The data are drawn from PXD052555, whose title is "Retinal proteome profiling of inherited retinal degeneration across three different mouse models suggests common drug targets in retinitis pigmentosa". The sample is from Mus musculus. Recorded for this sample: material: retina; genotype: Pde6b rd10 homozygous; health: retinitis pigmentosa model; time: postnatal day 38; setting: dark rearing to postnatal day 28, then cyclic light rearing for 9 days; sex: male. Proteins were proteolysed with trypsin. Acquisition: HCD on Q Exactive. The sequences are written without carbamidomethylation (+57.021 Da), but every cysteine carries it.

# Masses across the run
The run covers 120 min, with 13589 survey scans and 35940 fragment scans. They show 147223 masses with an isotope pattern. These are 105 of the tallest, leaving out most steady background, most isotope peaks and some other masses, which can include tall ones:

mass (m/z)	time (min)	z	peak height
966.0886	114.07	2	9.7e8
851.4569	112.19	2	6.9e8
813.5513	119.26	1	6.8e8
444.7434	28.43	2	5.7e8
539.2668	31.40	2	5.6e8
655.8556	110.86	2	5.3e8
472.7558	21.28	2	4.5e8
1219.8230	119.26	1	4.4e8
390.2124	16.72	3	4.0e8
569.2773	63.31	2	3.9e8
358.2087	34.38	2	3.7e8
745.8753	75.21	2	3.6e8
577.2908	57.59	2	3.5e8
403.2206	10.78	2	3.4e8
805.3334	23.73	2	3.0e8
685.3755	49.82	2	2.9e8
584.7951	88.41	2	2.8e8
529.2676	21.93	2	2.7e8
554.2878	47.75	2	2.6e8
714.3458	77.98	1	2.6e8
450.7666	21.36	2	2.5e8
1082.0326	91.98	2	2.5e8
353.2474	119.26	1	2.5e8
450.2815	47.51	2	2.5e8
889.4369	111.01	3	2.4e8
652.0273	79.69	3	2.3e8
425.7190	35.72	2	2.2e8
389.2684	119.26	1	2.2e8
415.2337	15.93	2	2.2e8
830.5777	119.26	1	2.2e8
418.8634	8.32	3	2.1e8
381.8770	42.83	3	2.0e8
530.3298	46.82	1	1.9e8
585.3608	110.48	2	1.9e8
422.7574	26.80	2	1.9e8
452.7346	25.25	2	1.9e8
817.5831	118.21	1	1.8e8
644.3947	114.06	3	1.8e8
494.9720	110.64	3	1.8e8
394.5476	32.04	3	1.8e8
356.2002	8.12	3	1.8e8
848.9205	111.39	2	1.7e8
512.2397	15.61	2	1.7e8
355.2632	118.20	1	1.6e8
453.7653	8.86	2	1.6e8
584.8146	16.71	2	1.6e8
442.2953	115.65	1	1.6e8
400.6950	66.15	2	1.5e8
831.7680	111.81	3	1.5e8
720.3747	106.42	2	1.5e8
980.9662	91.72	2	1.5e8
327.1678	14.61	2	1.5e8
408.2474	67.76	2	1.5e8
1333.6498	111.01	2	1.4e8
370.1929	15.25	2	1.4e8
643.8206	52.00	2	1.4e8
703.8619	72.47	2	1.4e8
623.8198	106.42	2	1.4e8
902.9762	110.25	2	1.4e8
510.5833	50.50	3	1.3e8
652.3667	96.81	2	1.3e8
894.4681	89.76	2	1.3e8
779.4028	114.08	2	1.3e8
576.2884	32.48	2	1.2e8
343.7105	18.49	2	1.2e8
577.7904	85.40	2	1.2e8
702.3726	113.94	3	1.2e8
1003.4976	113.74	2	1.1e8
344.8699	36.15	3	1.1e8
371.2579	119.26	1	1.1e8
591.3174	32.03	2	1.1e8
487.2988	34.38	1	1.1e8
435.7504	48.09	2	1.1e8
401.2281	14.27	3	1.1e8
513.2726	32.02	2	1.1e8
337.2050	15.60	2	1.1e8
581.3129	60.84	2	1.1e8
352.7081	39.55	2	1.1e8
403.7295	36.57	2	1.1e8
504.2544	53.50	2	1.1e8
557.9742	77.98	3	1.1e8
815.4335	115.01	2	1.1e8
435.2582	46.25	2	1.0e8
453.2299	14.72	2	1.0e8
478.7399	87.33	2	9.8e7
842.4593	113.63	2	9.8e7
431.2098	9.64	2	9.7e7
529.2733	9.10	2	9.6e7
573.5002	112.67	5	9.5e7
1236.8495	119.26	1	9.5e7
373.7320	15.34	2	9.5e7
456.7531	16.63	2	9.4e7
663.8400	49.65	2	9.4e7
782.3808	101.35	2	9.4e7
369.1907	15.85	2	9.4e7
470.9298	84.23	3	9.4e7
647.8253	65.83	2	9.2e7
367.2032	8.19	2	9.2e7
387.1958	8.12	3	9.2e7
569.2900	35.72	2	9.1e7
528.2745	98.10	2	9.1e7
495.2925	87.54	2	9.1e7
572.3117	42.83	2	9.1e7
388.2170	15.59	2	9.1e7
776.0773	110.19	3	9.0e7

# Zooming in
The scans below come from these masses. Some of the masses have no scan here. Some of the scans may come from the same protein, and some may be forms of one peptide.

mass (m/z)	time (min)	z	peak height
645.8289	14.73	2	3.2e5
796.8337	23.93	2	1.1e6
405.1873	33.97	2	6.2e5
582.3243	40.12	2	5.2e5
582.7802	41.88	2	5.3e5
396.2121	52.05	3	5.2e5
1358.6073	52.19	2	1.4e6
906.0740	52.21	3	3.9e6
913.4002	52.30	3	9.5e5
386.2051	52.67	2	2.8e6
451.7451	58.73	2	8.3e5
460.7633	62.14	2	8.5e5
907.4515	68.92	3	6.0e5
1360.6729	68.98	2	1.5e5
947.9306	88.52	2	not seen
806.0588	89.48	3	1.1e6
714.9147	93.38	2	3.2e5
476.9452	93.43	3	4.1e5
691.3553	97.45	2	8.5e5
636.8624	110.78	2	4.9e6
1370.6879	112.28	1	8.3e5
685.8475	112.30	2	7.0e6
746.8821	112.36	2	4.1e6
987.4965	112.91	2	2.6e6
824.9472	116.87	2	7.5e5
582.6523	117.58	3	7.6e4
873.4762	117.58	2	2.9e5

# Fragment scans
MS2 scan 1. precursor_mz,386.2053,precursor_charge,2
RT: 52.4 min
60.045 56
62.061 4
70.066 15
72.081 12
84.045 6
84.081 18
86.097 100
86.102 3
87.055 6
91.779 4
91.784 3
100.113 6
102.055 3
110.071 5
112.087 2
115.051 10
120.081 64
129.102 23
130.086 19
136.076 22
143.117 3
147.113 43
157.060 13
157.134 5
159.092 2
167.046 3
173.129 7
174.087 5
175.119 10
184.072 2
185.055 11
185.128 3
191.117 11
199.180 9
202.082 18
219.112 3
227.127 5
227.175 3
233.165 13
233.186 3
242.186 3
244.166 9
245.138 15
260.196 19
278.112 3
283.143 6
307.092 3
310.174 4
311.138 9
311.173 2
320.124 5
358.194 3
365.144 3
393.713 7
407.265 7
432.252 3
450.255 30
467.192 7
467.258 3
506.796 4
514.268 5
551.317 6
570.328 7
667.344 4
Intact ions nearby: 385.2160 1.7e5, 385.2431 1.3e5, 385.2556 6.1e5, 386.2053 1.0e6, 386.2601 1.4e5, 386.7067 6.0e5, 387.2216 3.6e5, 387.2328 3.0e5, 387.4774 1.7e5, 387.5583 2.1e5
Peak labels: no assignments
Possible peptides: no confident match

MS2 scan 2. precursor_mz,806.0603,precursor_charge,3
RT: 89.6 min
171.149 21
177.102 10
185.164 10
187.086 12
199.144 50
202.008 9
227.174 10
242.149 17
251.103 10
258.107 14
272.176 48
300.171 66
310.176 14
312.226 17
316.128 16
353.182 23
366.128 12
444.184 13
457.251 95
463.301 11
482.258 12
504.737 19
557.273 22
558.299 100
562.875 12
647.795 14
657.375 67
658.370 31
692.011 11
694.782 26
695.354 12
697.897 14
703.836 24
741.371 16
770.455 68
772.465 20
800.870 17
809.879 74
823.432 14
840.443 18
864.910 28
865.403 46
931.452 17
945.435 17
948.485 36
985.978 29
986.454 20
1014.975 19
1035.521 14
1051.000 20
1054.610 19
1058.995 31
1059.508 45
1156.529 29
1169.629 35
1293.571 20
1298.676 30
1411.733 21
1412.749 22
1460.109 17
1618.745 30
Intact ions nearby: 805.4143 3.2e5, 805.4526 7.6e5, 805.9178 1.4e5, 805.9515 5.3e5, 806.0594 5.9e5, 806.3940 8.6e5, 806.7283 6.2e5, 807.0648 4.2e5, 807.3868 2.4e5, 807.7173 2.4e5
Peak labels:
- 310.176: y2 +YK
- 482.258: y4 +AT
- 741.371: y6 +CV
- 1156.529: y10
- 1293.571: y11 +H
- 703.836: y12^2 +L
- 1618.745: y14 +PD
- 809.879: y14^2
- 1058.995: y18^2
- 300.171: b2 +IW
- 557.273: b4 +EQ
- 800.870: y14-H2O^2
- 864.910: y15-H2O^2
- 865.403: y15-NH3^2
- 985.978: y17-NH3^2
- 272.176: a2
- 444.184: internal-WEQ
Possible peptides:
1. IWEQIQPDLHTNAECVATYK	fairly confident
Probable co-eluting peptide: VVLEDGNLLVTPGAGR (2+), giving b2 199.144, b3 312.226, y5 457.251, y6 558.299, y8 770.455, b8 840.443, y12 1169.629

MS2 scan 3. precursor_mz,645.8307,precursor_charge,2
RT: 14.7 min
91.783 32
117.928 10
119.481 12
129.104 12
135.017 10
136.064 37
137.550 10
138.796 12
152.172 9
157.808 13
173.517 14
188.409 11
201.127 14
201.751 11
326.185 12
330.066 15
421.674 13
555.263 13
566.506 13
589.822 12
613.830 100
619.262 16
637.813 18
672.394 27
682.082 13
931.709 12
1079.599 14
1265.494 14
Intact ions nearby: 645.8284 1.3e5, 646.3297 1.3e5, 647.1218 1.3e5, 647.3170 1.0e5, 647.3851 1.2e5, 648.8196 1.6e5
Peak labels: no assignments
Possible peptides: no reliable match

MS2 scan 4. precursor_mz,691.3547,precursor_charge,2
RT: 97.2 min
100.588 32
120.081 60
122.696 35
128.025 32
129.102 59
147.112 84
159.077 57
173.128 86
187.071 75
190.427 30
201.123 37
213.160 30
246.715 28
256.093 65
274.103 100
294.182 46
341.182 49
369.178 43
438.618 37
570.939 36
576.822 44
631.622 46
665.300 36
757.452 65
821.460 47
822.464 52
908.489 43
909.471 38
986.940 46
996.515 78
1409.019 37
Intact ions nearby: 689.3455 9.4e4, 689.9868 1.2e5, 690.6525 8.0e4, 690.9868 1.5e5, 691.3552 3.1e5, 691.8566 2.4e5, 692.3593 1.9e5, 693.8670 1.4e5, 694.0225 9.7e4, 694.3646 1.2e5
Peak labels:
- 147.112: y1 +K
- 294.182: y2 +F
- 821.460: y7
- 908.489: y8 +S
- 187.071: b2 +DA
- 274.103: b3 +S
- 129.102: y1-H2O
- 256.093: b3-H2O
- 369.178: b4-H2O
- 159.077: a2
- 120.081: F immonium
Possible peptides:
1. DASLSSPVM(ox)LAFK	confident

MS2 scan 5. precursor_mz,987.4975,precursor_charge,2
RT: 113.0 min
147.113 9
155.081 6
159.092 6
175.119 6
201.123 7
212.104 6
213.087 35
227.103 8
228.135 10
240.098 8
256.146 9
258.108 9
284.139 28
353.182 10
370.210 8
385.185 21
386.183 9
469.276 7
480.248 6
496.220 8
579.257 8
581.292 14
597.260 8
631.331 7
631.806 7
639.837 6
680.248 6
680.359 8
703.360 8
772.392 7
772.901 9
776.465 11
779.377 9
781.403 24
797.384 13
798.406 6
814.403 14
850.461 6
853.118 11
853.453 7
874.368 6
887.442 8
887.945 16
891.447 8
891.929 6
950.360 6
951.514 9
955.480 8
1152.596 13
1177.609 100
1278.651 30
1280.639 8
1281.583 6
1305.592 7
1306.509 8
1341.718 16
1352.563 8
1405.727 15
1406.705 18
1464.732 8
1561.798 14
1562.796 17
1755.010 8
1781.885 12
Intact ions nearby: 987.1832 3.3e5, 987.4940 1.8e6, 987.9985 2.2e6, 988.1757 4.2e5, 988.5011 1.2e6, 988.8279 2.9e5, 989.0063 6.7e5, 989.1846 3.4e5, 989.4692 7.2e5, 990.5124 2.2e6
Peak labels:
- 147.113: y1 +K
- 480.248: y4 +DAF
- 581.292: y5 +T
- 680.359: y6 +V
- 850.461: y8 +GL
- 951.514: y9 +T
- 1177.609: y11 +PE
- 1278.651: y12 +T
- 639.837: y12^2
- 1464.732: y13 +W
- 1561.798: y14 +P
- 781.403: y14^2
- 887.442: y16^2 +PD
- 201.123: b2 +LS
- 797.384: b7
- 631.331: y12-NH3^2
- 772.392: y14-H2O^2
- 779.377: b7-H2O
- 385.185: internal-PWT
- 496.220: internal-PDPW
- 159.092: W immonium
- 887.945: y16^2 iso1
- 1562.796: y14 iso1
Possible peptides:
1. LSPDPWTPETGLVTDAFK	confident

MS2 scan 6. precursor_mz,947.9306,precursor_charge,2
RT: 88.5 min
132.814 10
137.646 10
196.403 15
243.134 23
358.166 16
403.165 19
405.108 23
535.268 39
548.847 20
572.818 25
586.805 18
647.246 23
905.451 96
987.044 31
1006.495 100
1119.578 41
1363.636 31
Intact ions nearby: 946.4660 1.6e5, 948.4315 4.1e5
Peak labels:
- 535.268: y4
- 905.451: y8
- 1006.495: y9 +T
- 1119.578: y10 +L
- 1363.636: y12 +DE
- 243.134: b2 +LE
- 403.165: b3 +C
- 647.246: b5 +ED
- 405.108: internal-CED
Possible peptides:
1. LECEDELTGAEISCLR	confident

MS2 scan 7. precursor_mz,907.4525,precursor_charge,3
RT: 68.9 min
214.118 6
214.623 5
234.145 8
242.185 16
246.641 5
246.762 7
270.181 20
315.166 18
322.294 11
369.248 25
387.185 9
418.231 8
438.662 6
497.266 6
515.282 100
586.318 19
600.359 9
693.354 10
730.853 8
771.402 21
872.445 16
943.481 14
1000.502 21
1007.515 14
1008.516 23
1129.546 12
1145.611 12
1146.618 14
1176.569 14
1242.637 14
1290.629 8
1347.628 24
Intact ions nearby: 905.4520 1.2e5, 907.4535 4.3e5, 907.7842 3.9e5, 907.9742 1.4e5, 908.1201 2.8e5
Peak labels:
- 234.145: y2 +SK
- 418.231: y4 +PS
- 515.282: y5 +P
- 586.318: y6 +A
- 771.402: y8 +GQ
- 872.445: y9 +T
- 943.481: y10 +A
- 1000.502: y11 +G
- 1129.546: y12 +E
- 1242.637: y13 +L
- 214.118: b3 +AAA
- 315.166: b4 +T
- 1007.515: b11
- 497.266: y5-H2O
Possible peptides:
1. AAATPEPAVAQPDSTALEGATGQAPPSSK	fairly confident

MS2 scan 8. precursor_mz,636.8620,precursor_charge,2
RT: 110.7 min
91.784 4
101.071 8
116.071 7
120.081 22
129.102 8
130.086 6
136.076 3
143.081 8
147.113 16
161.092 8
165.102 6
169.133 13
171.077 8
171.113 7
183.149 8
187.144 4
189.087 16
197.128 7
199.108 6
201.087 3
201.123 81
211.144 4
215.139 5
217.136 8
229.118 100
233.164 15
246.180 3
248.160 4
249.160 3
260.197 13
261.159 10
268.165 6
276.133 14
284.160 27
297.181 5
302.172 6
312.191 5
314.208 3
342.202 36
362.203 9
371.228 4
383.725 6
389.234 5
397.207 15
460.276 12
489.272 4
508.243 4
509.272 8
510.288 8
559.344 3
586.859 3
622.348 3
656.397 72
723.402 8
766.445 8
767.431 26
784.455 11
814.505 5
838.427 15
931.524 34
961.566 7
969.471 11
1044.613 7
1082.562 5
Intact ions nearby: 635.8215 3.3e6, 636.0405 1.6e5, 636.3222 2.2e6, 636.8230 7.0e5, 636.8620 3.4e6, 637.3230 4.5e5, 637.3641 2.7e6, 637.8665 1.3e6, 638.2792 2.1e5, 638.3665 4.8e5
Peak labels:
- 147.113: y1 +K
- 260.197: y2 +L
- 460.276: y4 +AE
- 559.344: y5 +V
- 656.397: y6 +P
- 784.455: y7 +Q
- 931.524: y8 +F
- 1044.613: y9 +L
- 229.118: b2 +DL
- 342.202: b3 +L
- 489.272: b4 +F
- 129.102: y1-H2O
- 130.086: y1-NH3
- 371.228: y3-H2O
- 766.445: y7-H2O
- 767.431: y7-NH3
- 383.725: y7-H2O^2
- 201.123: a2
- 314.208: a3
- 169.133: internal-PV-CO
- 171.113: internal-VA
- 197.128: internal-PV
- 201.087: internal-AE
- 233.164: internal-LF-CO
- 261.159: internal-LF
- 268.165: internal-PVA
- 276.133: internal-FQ
- 397.207: internal-PVAE
- 510.288: internal-PVAEL
- 101.071: Q immonium
- 120.081: F immonium
Possible peptides:
1. DLLFQPVAELK	confident
Probable co-eluting peptide: STLMDTLFNTK (2+), giving b2 189.087, y2 248.160, b3 302.172, y3 362.203, y4 509.272, y6 723.402, y7 838.427, y8 969.471

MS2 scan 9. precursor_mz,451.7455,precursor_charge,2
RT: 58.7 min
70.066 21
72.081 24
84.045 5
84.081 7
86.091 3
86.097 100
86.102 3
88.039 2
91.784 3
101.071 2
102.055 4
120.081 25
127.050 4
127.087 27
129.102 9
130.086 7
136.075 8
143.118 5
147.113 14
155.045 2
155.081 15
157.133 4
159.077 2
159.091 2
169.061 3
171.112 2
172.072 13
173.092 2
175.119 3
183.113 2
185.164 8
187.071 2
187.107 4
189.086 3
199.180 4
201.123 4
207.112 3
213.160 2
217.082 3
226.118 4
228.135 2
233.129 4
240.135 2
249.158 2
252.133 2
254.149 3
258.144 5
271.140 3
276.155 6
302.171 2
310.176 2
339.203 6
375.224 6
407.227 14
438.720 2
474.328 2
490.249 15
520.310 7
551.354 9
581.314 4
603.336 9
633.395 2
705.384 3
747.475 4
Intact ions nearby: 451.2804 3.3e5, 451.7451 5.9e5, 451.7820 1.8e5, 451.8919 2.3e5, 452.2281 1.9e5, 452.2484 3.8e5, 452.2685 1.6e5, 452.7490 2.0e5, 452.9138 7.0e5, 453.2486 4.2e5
Peak labels:
- 147.113: y1 +K
- 276.155: y2 +E
- 375.224: y3 +V
- 490.249: y4 +D
- 603.336: y5 +L
- 302.171: y5^2
- 187.071: b2 +EG
- 129.102: y1-H2O
- 130.086: y1-NH3
- 258.144: y2-H2O
- 169.061: b2-H2O
- 102.055: a1
- 159.077: a2
- 143.118: internal-GL-CO
- 171.112: internal-GL
- 72.081: V immonium
- 84.045: E-H2O immonium
- 84.081: K-NH3 immonium
- 86.097: L/I immonium
- 88.039: D immonium
Possible peptides:
1. EGLLDVEK	confident
Probable co-eluting peptide: GNVIIPYK (2+), giving b2 172.072, b3 271.140, y2 310.176, y3 407.227, y4 520.310, y5 633.395

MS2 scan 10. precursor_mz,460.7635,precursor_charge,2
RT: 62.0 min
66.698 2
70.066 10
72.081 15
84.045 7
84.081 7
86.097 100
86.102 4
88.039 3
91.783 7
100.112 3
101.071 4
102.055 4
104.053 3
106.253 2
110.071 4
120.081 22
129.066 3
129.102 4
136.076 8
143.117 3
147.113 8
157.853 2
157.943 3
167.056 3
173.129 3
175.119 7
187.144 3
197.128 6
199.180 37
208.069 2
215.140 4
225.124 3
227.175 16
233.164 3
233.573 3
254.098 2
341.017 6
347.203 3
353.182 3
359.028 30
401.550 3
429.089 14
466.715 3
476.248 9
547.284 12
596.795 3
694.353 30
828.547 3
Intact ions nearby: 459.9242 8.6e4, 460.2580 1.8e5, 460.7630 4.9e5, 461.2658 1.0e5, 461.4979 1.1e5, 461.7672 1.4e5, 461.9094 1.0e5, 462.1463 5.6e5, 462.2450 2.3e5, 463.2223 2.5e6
Peak labels:
- 175.119: y1 +R
- 347.203: y3 +AT
- 476.248: y4 +E
- 547.284: y5 +A
- 694.353: y6 +F
- 227.175: b2 +IL
- 199.180: a2
- 84.045: E-H2O immonium
- 86.097: L/I immonium
- 102.055: E immonium
- 120.081: F immonium
Possible peptides:
1. ILFAEATR	confident

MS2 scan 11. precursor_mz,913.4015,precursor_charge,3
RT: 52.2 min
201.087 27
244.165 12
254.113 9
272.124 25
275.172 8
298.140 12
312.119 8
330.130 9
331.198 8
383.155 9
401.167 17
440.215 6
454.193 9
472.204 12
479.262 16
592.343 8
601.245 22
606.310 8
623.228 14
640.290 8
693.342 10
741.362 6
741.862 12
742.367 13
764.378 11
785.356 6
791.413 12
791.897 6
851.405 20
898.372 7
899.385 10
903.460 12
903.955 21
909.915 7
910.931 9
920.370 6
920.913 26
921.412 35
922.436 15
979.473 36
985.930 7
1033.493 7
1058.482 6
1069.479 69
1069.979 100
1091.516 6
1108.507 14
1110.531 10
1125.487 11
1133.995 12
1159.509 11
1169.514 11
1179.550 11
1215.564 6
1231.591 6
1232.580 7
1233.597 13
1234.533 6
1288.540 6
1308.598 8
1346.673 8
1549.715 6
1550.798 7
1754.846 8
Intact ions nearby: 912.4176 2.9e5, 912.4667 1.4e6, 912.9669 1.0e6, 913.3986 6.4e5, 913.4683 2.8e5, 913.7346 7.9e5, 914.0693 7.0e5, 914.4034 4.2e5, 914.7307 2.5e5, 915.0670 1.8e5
Peak labels:
- 244.165: y2 +PK
- 331.198: y3 +S
- 606.310: y6 +STS
- 693.342: y7 +S
- 764.378: y8 +A
- 851.405: y9 +S
- 922.436: y10 +A
- 979.473: y11 +G
- 1108.507: y12 +E
- 1179.550: y13 +A
- 1308.598: y14 +E
- 909.915: y20^2
- 1058.482: y23^2 +PAE
- 1133.995: y24^2 +E(na)
- 1169.514: y25^2 +A
- 201.087: b2 +EA
- 272.124: b3 +A
- 401.167: b4 +E
- 472.204: b5 +A
- 623.228: b6 +E(na)
- 920.370: b9 +PAE
- 1288.540: b13
- 1125.487: y24-NH3^2
- 254.113: b3-H2O
- 383.155: b4-H2O
- 454.193: b5-H2O
- 298.140: internal-PAE
- 312.119: internal-EAE-H2O
- 330.130: internal-EAE
- 440.215: internal-PSSPA
Possible peptides:
1. EAAEAEPAEPSSPAAEAEGASASSTSSPK and a sodium ion in place of a proton (+21.982 Da), position not fixed by the fragments	fairly confident

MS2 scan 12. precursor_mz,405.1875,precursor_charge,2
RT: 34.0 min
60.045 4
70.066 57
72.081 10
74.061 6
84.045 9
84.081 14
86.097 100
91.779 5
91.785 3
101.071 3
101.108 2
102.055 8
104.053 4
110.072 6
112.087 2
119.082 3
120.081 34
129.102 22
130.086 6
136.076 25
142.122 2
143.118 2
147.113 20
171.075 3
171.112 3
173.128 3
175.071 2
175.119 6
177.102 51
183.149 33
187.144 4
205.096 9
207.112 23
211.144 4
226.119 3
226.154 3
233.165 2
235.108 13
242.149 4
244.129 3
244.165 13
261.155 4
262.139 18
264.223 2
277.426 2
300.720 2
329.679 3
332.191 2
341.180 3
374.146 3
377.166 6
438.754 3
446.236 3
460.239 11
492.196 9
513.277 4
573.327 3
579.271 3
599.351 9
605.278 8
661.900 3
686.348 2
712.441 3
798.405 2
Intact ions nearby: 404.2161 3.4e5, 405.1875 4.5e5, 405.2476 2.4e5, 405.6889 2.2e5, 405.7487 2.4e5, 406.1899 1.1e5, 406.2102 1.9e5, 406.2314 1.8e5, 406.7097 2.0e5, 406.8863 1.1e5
Peak labels:
- 147.113: y1 +K
- 262.139: y2 +D
- 377.166: y3 +D
- 492.196: y4 +D
- 605.278: y5 +I
- 205.096: b2 +GF
- 129.102: y1-H2O
- 130.086: y1-NH3
- 244.129: y2-H2O
- 177.102: a2
- 84.081: K-NH3 immonium
- 86.097: L/I immonium
- 101.108: K immonium
- 120.081: F immonium
Possible peptides:
1. GFIDDDK	confident

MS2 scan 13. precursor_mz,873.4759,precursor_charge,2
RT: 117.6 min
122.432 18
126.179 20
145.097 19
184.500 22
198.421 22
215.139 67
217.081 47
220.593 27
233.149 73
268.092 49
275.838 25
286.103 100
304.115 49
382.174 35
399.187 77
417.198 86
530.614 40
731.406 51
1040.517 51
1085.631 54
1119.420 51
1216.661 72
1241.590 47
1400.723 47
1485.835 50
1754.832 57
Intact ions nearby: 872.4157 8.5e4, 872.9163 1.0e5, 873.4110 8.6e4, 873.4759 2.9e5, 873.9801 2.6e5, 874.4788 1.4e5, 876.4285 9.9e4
Peak labels:
- 233.149: y2 +TL
- 731.406: y6
- 1085.631: y9 +QLL
- 1216.661: y10 +M
- 304.115: b3 +DST
- 417.198: b4 +L
- 1400.723: b12
- 215.139: y2-H2O
- 286.103: b3-H2O
- 399.187: b4-H2O
Possible peptides:
1. DSTLIMQLLRDNLTL	confident

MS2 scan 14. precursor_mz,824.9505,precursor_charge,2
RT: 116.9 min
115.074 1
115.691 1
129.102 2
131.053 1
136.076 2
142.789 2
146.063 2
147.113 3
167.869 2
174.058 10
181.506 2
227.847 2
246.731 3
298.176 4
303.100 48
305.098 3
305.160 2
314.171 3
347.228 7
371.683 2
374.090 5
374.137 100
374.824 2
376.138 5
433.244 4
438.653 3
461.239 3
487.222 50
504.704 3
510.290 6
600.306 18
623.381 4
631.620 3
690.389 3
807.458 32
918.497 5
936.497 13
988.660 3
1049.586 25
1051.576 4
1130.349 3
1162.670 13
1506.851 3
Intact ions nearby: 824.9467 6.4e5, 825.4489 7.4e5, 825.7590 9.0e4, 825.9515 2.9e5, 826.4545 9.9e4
Peak labels:
- 147.113: y1 +K
- 347.228: y3 +TV
- 510.290: y4 +Y
- 623.381: y5 +L
- 807.458: y7 +PS
- 936.497: y8 +E
- 1049.586: y9 +L
- 1162.670: y10 +I
- 174.058: b1 +(ac)-M
- 303.100: b2 +E
- 374.137: b3 +A
- 487.222: b4 +L
- 600.306: b5 +I
- 129.102: y1-H2O
- 918.497: y8-H2O
- 146.063: a1
- 298.176: internal-PSL
- 314.171: internal-EAL
- 461.239: internal-PSLY
- 136.076: Y immonium
Possible peptides:
1. (ac)-MEALILEPSLYTVK	confident

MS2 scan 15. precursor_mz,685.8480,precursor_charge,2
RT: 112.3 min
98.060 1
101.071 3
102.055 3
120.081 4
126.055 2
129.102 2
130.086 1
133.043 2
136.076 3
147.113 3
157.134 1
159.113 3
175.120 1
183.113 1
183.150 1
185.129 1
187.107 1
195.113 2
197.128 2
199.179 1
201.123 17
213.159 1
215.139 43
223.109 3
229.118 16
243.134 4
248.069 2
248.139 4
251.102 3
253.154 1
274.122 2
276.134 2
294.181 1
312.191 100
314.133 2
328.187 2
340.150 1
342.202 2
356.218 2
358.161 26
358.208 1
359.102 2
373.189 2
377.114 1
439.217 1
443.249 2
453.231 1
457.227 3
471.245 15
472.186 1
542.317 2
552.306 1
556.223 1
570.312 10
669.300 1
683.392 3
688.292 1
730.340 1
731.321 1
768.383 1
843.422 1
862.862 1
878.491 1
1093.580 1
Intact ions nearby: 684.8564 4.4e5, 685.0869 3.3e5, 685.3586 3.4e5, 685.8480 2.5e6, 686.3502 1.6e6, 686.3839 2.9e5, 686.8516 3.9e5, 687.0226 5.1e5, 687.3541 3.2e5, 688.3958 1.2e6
Peak labels:
- 215.139: y2 +PV
- 312.191: y3 +P
- 688.292: y6 +CSE
- 229.118: b2 +DL
- 358.161: b3 +E
- 471.245: b4 +I
- 570.312: b5 +V
- 683.392: b6 +L
- 843.422: b7 +C
- 197.128: y2-H2O
- 294.181: y3-H2O
- 340.150: b3-H2O
- 453.231: b4-H2O
- 552.306: b5-H2O
- 201.123: a2
- 443.249: a4
- 542.317: a5
- 195.113: internal-PP
- 213.159: internal-IV
- 243.134: internal-LE
- 248.069: internal-CS
- 274.122: internal-LC
- 314.133: internal-SEP
- 342.202: internal-EIV
- 356.218: internal-LEI
- 359.102: internal-CSE-H2O
- 373.189: internal-VLC
- 377.114: internal-CSE
- 102.055: E immonium
- 133.043: C(cam) immonium
Possible peptides:
1. DLEIVLCSEPPV	confident

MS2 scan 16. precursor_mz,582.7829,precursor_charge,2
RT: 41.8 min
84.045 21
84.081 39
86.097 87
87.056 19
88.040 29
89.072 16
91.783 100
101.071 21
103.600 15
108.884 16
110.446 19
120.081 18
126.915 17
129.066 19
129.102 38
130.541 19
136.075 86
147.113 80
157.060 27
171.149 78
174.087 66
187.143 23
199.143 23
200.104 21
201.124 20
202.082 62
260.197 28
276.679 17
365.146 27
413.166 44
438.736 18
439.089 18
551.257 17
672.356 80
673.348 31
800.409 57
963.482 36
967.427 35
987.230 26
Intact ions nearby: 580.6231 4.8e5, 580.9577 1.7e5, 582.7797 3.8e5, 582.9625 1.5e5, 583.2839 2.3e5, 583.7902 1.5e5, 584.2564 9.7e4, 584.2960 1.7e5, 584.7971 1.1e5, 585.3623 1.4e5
Peak labels:
- 147.113: y1 +K
- 260.197: y2 +I
- 672.356: y6
- 800.409: y8 +GA
- 963.482: y9 +Y
- 202.082: b2 +NS
- 365.146: b3 +Y
- 129.102: y1-H2O
- 87.056: a1
- 174.087: a2
- 101.071: internal-GA-CO
- 129.066: internal-GA
- 413.166: internal-PAED
- 84.045: E-H2O immonium
- 84.081: K-NH3 immonium
- 86.097: L/I immonium
- 88.040: D immonium
- 136.075: Y immonium
Possible peptides:
1. NSYGAPAEDIK	confident

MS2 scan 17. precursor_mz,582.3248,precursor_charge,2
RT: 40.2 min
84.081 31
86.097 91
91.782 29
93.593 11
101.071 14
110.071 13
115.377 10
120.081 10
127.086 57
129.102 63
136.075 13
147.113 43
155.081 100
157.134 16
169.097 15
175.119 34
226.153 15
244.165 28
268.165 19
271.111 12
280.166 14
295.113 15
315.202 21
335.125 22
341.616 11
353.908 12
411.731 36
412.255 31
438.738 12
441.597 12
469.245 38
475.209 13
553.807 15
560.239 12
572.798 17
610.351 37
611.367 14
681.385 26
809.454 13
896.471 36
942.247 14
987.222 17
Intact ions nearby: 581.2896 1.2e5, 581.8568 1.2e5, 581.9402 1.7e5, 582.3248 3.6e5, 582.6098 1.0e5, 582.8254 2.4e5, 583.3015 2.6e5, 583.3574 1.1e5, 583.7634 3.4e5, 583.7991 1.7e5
Peak labels:
- 147.113: y1 +K
- 244.165: y2 +P
- 315.202: y3 +A
- 412.255: y4 +P
- 610.351: y6 +PT
- 681.385: y7 +A
- 809.454: y8 +Q
- 553.807: y11^2 +PLS
- 155.081: b2 +GP
- 268.165: b3 +L
- 129.102: y1-H2O
- 226.153: y2-H2O
- 127.086: a2
- 169.097: internal-AP
- 84.081: K-NH3 immonium
- 86.097: L/I immonium
- 101.071: Q immonium
Possible peptides:
1. GPLSQAPTPAPK	confident

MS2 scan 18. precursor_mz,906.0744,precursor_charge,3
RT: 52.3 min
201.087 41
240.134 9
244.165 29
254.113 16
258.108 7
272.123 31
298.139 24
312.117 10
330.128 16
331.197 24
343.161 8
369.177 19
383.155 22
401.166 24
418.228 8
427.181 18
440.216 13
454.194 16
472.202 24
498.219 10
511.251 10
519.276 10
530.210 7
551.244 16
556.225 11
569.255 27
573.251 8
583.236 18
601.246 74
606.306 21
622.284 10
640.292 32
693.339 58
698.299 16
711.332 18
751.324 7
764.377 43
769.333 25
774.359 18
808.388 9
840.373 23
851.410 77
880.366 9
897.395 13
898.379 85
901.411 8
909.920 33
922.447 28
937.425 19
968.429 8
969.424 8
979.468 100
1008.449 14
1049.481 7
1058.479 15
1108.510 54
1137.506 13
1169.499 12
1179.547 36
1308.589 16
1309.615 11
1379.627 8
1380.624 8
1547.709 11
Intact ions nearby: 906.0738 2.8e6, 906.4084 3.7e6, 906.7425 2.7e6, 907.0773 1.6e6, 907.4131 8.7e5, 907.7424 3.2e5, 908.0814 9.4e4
Relative to scan 11, this peptide measures about 21.98 Da lighter. The peaks in common include scan 11's y9, y10, y11, y12, y13, y14, y20^2 and y23^2. Moved by the same mass: that scan's b6 to 601.246, b9 to 898.379.
Peak labels:
- 244.165: y2 +PK
- 331.197: y3 +S
- 418.228: y4 +S
- 519.276: y5 +T
- 606.306: y6 +S
- 693.339: y7 +S
- 764.377: y8 +A
- 851.410: y9 +S
- 922.447: y10 +A
- 979.468: y11 +G
- 1108.510: y12 +E
- 1179.547: y13 +A
- 1308.589: y14 +E
- 1379.627: y15 +A
- 1547.709: y17 +PA
- 774.359: y17^2
- 909.920: y20^2 +PSS
- 1058.479: y23^2 +PAE
- 201.087: b2 +EA
- 272.123: b3 +A
- 401.166: b4 +E
- 472.202: b5 +A
- 601.246: b6 +E
- 698.299: b7 +P
- 769.333: b8 +A
- 898.379: b9 +E
- 1169.499: b12 +PSS
- 901.411: y20-NH3^2
- 1049.481: y23-H2O^2
- 254.113: b3-H2O
- 383.155: b4-H2O
- 454.194: b5-H2O
- 583.236: b6-H2O
- 751.324: b8-H2O
- 880.366: b9-H2O
- 573.251: a6
- 240.134: internal-PAA
- 258.108: internal-AEG
- 298.139: internal-AEP
- 312.117: internal-EAE-H2O
- 330.128: internal-EAE
- 343.161: internal-AAEA
- 369.177: internal-AEPA
- 427.181: internal-EAEP
- 440.216: internal-PSSPA
- 511.251: internal-PSSPAA
- 569.255: internal-PAEPSS
- 1380.624: y15 iso1
Possible peptides:
1. EAAEAEPAEPSSPAAEAEGASASSTSSPK	confident

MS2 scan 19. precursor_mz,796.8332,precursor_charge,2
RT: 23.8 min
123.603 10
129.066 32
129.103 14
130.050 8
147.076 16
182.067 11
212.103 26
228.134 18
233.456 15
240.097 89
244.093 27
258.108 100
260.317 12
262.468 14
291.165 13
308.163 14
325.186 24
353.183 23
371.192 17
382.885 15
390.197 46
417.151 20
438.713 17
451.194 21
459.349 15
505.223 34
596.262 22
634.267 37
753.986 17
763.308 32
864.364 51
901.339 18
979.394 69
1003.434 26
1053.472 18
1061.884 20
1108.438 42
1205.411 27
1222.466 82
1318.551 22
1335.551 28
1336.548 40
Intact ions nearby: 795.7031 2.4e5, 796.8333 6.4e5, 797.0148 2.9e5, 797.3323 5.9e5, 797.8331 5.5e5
Peak labels:
- 390.197: y4
- 505.223: y5 +D
- 634.267: y6 +E
- 763.308: y7 +E
- 864.364: y8 +T
- 1222.466: y11 +NED
- 1335.551: y12 +I
- 258.108: b2 +EQ
- 371.192: b3 +I
- 129.103: y1-H2O
- 240.097: b2-H2O
- 353.183: b3-H2O
- 596.262: b5-H2O
- 228.134: internal-IN
- 244.093: internal-NE
- 1336.548: y12 iso1
Possible peptides:
1. EQINEDTEEDGGEK	confident

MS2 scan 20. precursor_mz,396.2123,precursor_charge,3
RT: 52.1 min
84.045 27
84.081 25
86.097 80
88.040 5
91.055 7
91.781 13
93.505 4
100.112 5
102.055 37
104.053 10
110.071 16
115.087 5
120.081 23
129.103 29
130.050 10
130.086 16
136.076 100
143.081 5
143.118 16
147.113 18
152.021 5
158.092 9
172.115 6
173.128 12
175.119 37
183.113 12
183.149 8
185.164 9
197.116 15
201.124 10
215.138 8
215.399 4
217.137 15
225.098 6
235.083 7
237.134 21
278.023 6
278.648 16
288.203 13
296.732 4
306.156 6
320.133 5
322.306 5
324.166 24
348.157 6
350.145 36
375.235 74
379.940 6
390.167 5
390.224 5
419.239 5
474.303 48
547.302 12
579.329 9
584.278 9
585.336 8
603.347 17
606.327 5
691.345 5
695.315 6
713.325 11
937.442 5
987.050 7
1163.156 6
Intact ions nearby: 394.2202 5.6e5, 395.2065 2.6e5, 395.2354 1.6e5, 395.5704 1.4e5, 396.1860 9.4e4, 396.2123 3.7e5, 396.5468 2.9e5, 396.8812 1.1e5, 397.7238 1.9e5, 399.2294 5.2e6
Peak labels:
- 175.119: y1 +R
- 288.203: y2 +I
- 375.235: y3 +S
- 474.303: y4 +V
- 603.347: y5 +E
- 237.134: b2 +VH
- 324.166: b3 +S
- 584.278: b5 +PY
- 713.325: b6 +E
- 158.092: y1-NH3
- 585.336: y5-H2O
- 306.156: b3-H2O
- 695.315: b6-H2O
- 348.157: b6-H2O^2
- 173.128: internal-SI-CO
- 183.113: internal-SI-H2O
- 201.124: internal-SI
- 225.098: internal-HS
- 390.167: internal-PYE
- 84.045: E-H2O immonium
- 86.097: L/I immonium
- 102.055: E immonium
- 110.071: H immonium
- 136.076: Y immonium
Possible peptides:
1. VHSPYEVSIR	confident

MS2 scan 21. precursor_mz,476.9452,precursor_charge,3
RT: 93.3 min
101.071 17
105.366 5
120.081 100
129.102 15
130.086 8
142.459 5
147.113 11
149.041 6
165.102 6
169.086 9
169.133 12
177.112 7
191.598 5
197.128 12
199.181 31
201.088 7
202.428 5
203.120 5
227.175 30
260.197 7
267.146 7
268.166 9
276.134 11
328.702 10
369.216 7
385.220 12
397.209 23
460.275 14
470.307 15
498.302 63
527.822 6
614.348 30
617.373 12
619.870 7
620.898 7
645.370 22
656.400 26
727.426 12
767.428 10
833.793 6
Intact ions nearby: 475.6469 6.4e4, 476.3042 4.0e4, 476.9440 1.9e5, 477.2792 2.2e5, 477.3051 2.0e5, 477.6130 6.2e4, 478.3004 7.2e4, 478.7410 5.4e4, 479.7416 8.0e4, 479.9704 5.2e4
Compared with scan 8, this peptide measures about 156.10 Da heavier. Recurring here: that scan's y1, y2, y4 and y6. Moved by the same mass: scan 8's b2 to 385.220 (b3 here), b3 to 498.302 (b4 here), b4 to 645.370 (b5 here).
Peak labels:
- 147.113: y1 +K
- 260.197: y2 +L
- 460.275: y4 +AE
- 656.400: y6 +PV
- 328.702: y6^2
- 385.220: b3 +RDL
- 498.302: b4 +L
- 645.370: b5 +F
- 129.102: y1-H2O
- 130.086: y1-NH3
- 767.428: y7-NH3
- 470.307: a4
- 617.373: a5
- 169.133: internal-PV-CO
- 197.128: internal-PV
- 199.181: internal-LL-CO
- 201.088: internal-AE
- 227.175: internal-LL
- 268.166: internal-PVA
- 276.134: internal-FQ
- 397.209: internal-PVAE
- 101.071: Q immonium
- 120.081: F immonium
Possible peptides:
1. RDLLFQPVAELK	confident

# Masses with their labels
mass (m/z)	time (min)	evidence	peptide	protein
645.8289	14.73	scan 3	unknown	-
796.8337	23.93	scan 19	EQINEDTEEDGGEK	Hmgn5
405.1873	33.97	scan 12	GFIDDDK	Usp7
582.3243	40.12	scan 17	GPLSQAPTPAPK	Zyx
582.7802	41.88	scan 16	NSYGAPAEDIK	Ctnnd2
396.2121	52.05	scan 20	VHSPYEVSIR	Snap47
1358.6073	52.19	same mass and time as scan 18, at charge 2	EAAEAEPAEPSSPAAEAEGASASSTSSPK	Marcks
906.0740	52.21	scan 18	EAAEAEPAEPSSPAAEAEGASASSTSSPK	Marcks
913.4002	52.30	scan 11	EAAEAEPAEPSSPAAEAEGASASSTSSPK and a sodium ion in place of a proton (+21.982 Da), position not fixed by the fragments	Marcks
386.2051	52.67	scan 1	unknown	-
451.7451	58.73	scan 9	EGLLDVEK	Gucy1b1
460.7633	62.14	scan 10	ILFAEATR	Psmd8
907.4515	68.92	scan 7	AAATPEPAVAQPDSTALEGATGQAPPSSK	Camkv
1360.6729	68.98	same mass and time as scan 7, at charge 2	AAATPEPAVAQPDSTALEGATGQAPPSSK	Camkv
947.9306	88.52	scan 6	LECEDELTGAEISCLR	Gucy1b1
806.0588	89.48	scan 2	IWEQIQPDLHTNAECVATYK	Aimp1
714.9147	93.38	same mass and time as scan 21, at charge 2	RDLLFQPVAELK	Pfkp
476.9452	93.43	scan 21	RDLLFQPVAELK	Pfkp
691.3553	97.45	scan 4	DASLSSPVM(ox)LAFK	Tsnax
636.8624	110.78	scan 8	DLLFQPVAELK	Pfkp
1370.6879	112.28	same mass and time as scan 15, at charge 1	DLEIVLCSEPPV	Calb2
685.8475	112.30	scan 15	DLEIVLCSEPPV	Calb2
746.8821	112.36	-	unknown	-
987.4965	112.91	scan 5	LSPDPWTPETGLVTDAFK	Acsl3
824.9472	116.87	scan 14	(ac)-MEALILEPSLYTVK	Copz1
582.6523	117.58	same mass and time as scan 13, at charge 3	DSTLIMQLLRDNLTL	Ywhag (or a close relative)
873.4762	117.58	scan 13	DSTLIMQLLRDNLTL	Ywhag (or a close relative)

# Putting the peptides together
- Scans 6 and 9: 2 peptides of Guanylate cyclase soluble subunit beta-1 (Gucy1b1, O54865). These scans cover residues 282-305 of its 620 residues.
- Scans 8 and 21: 2 peptides of ATP-dependent 6-phosphofructokinase, platelet type (Pfkp, Q9WUA3). These scans cover residues 724-735 of its 784 residues.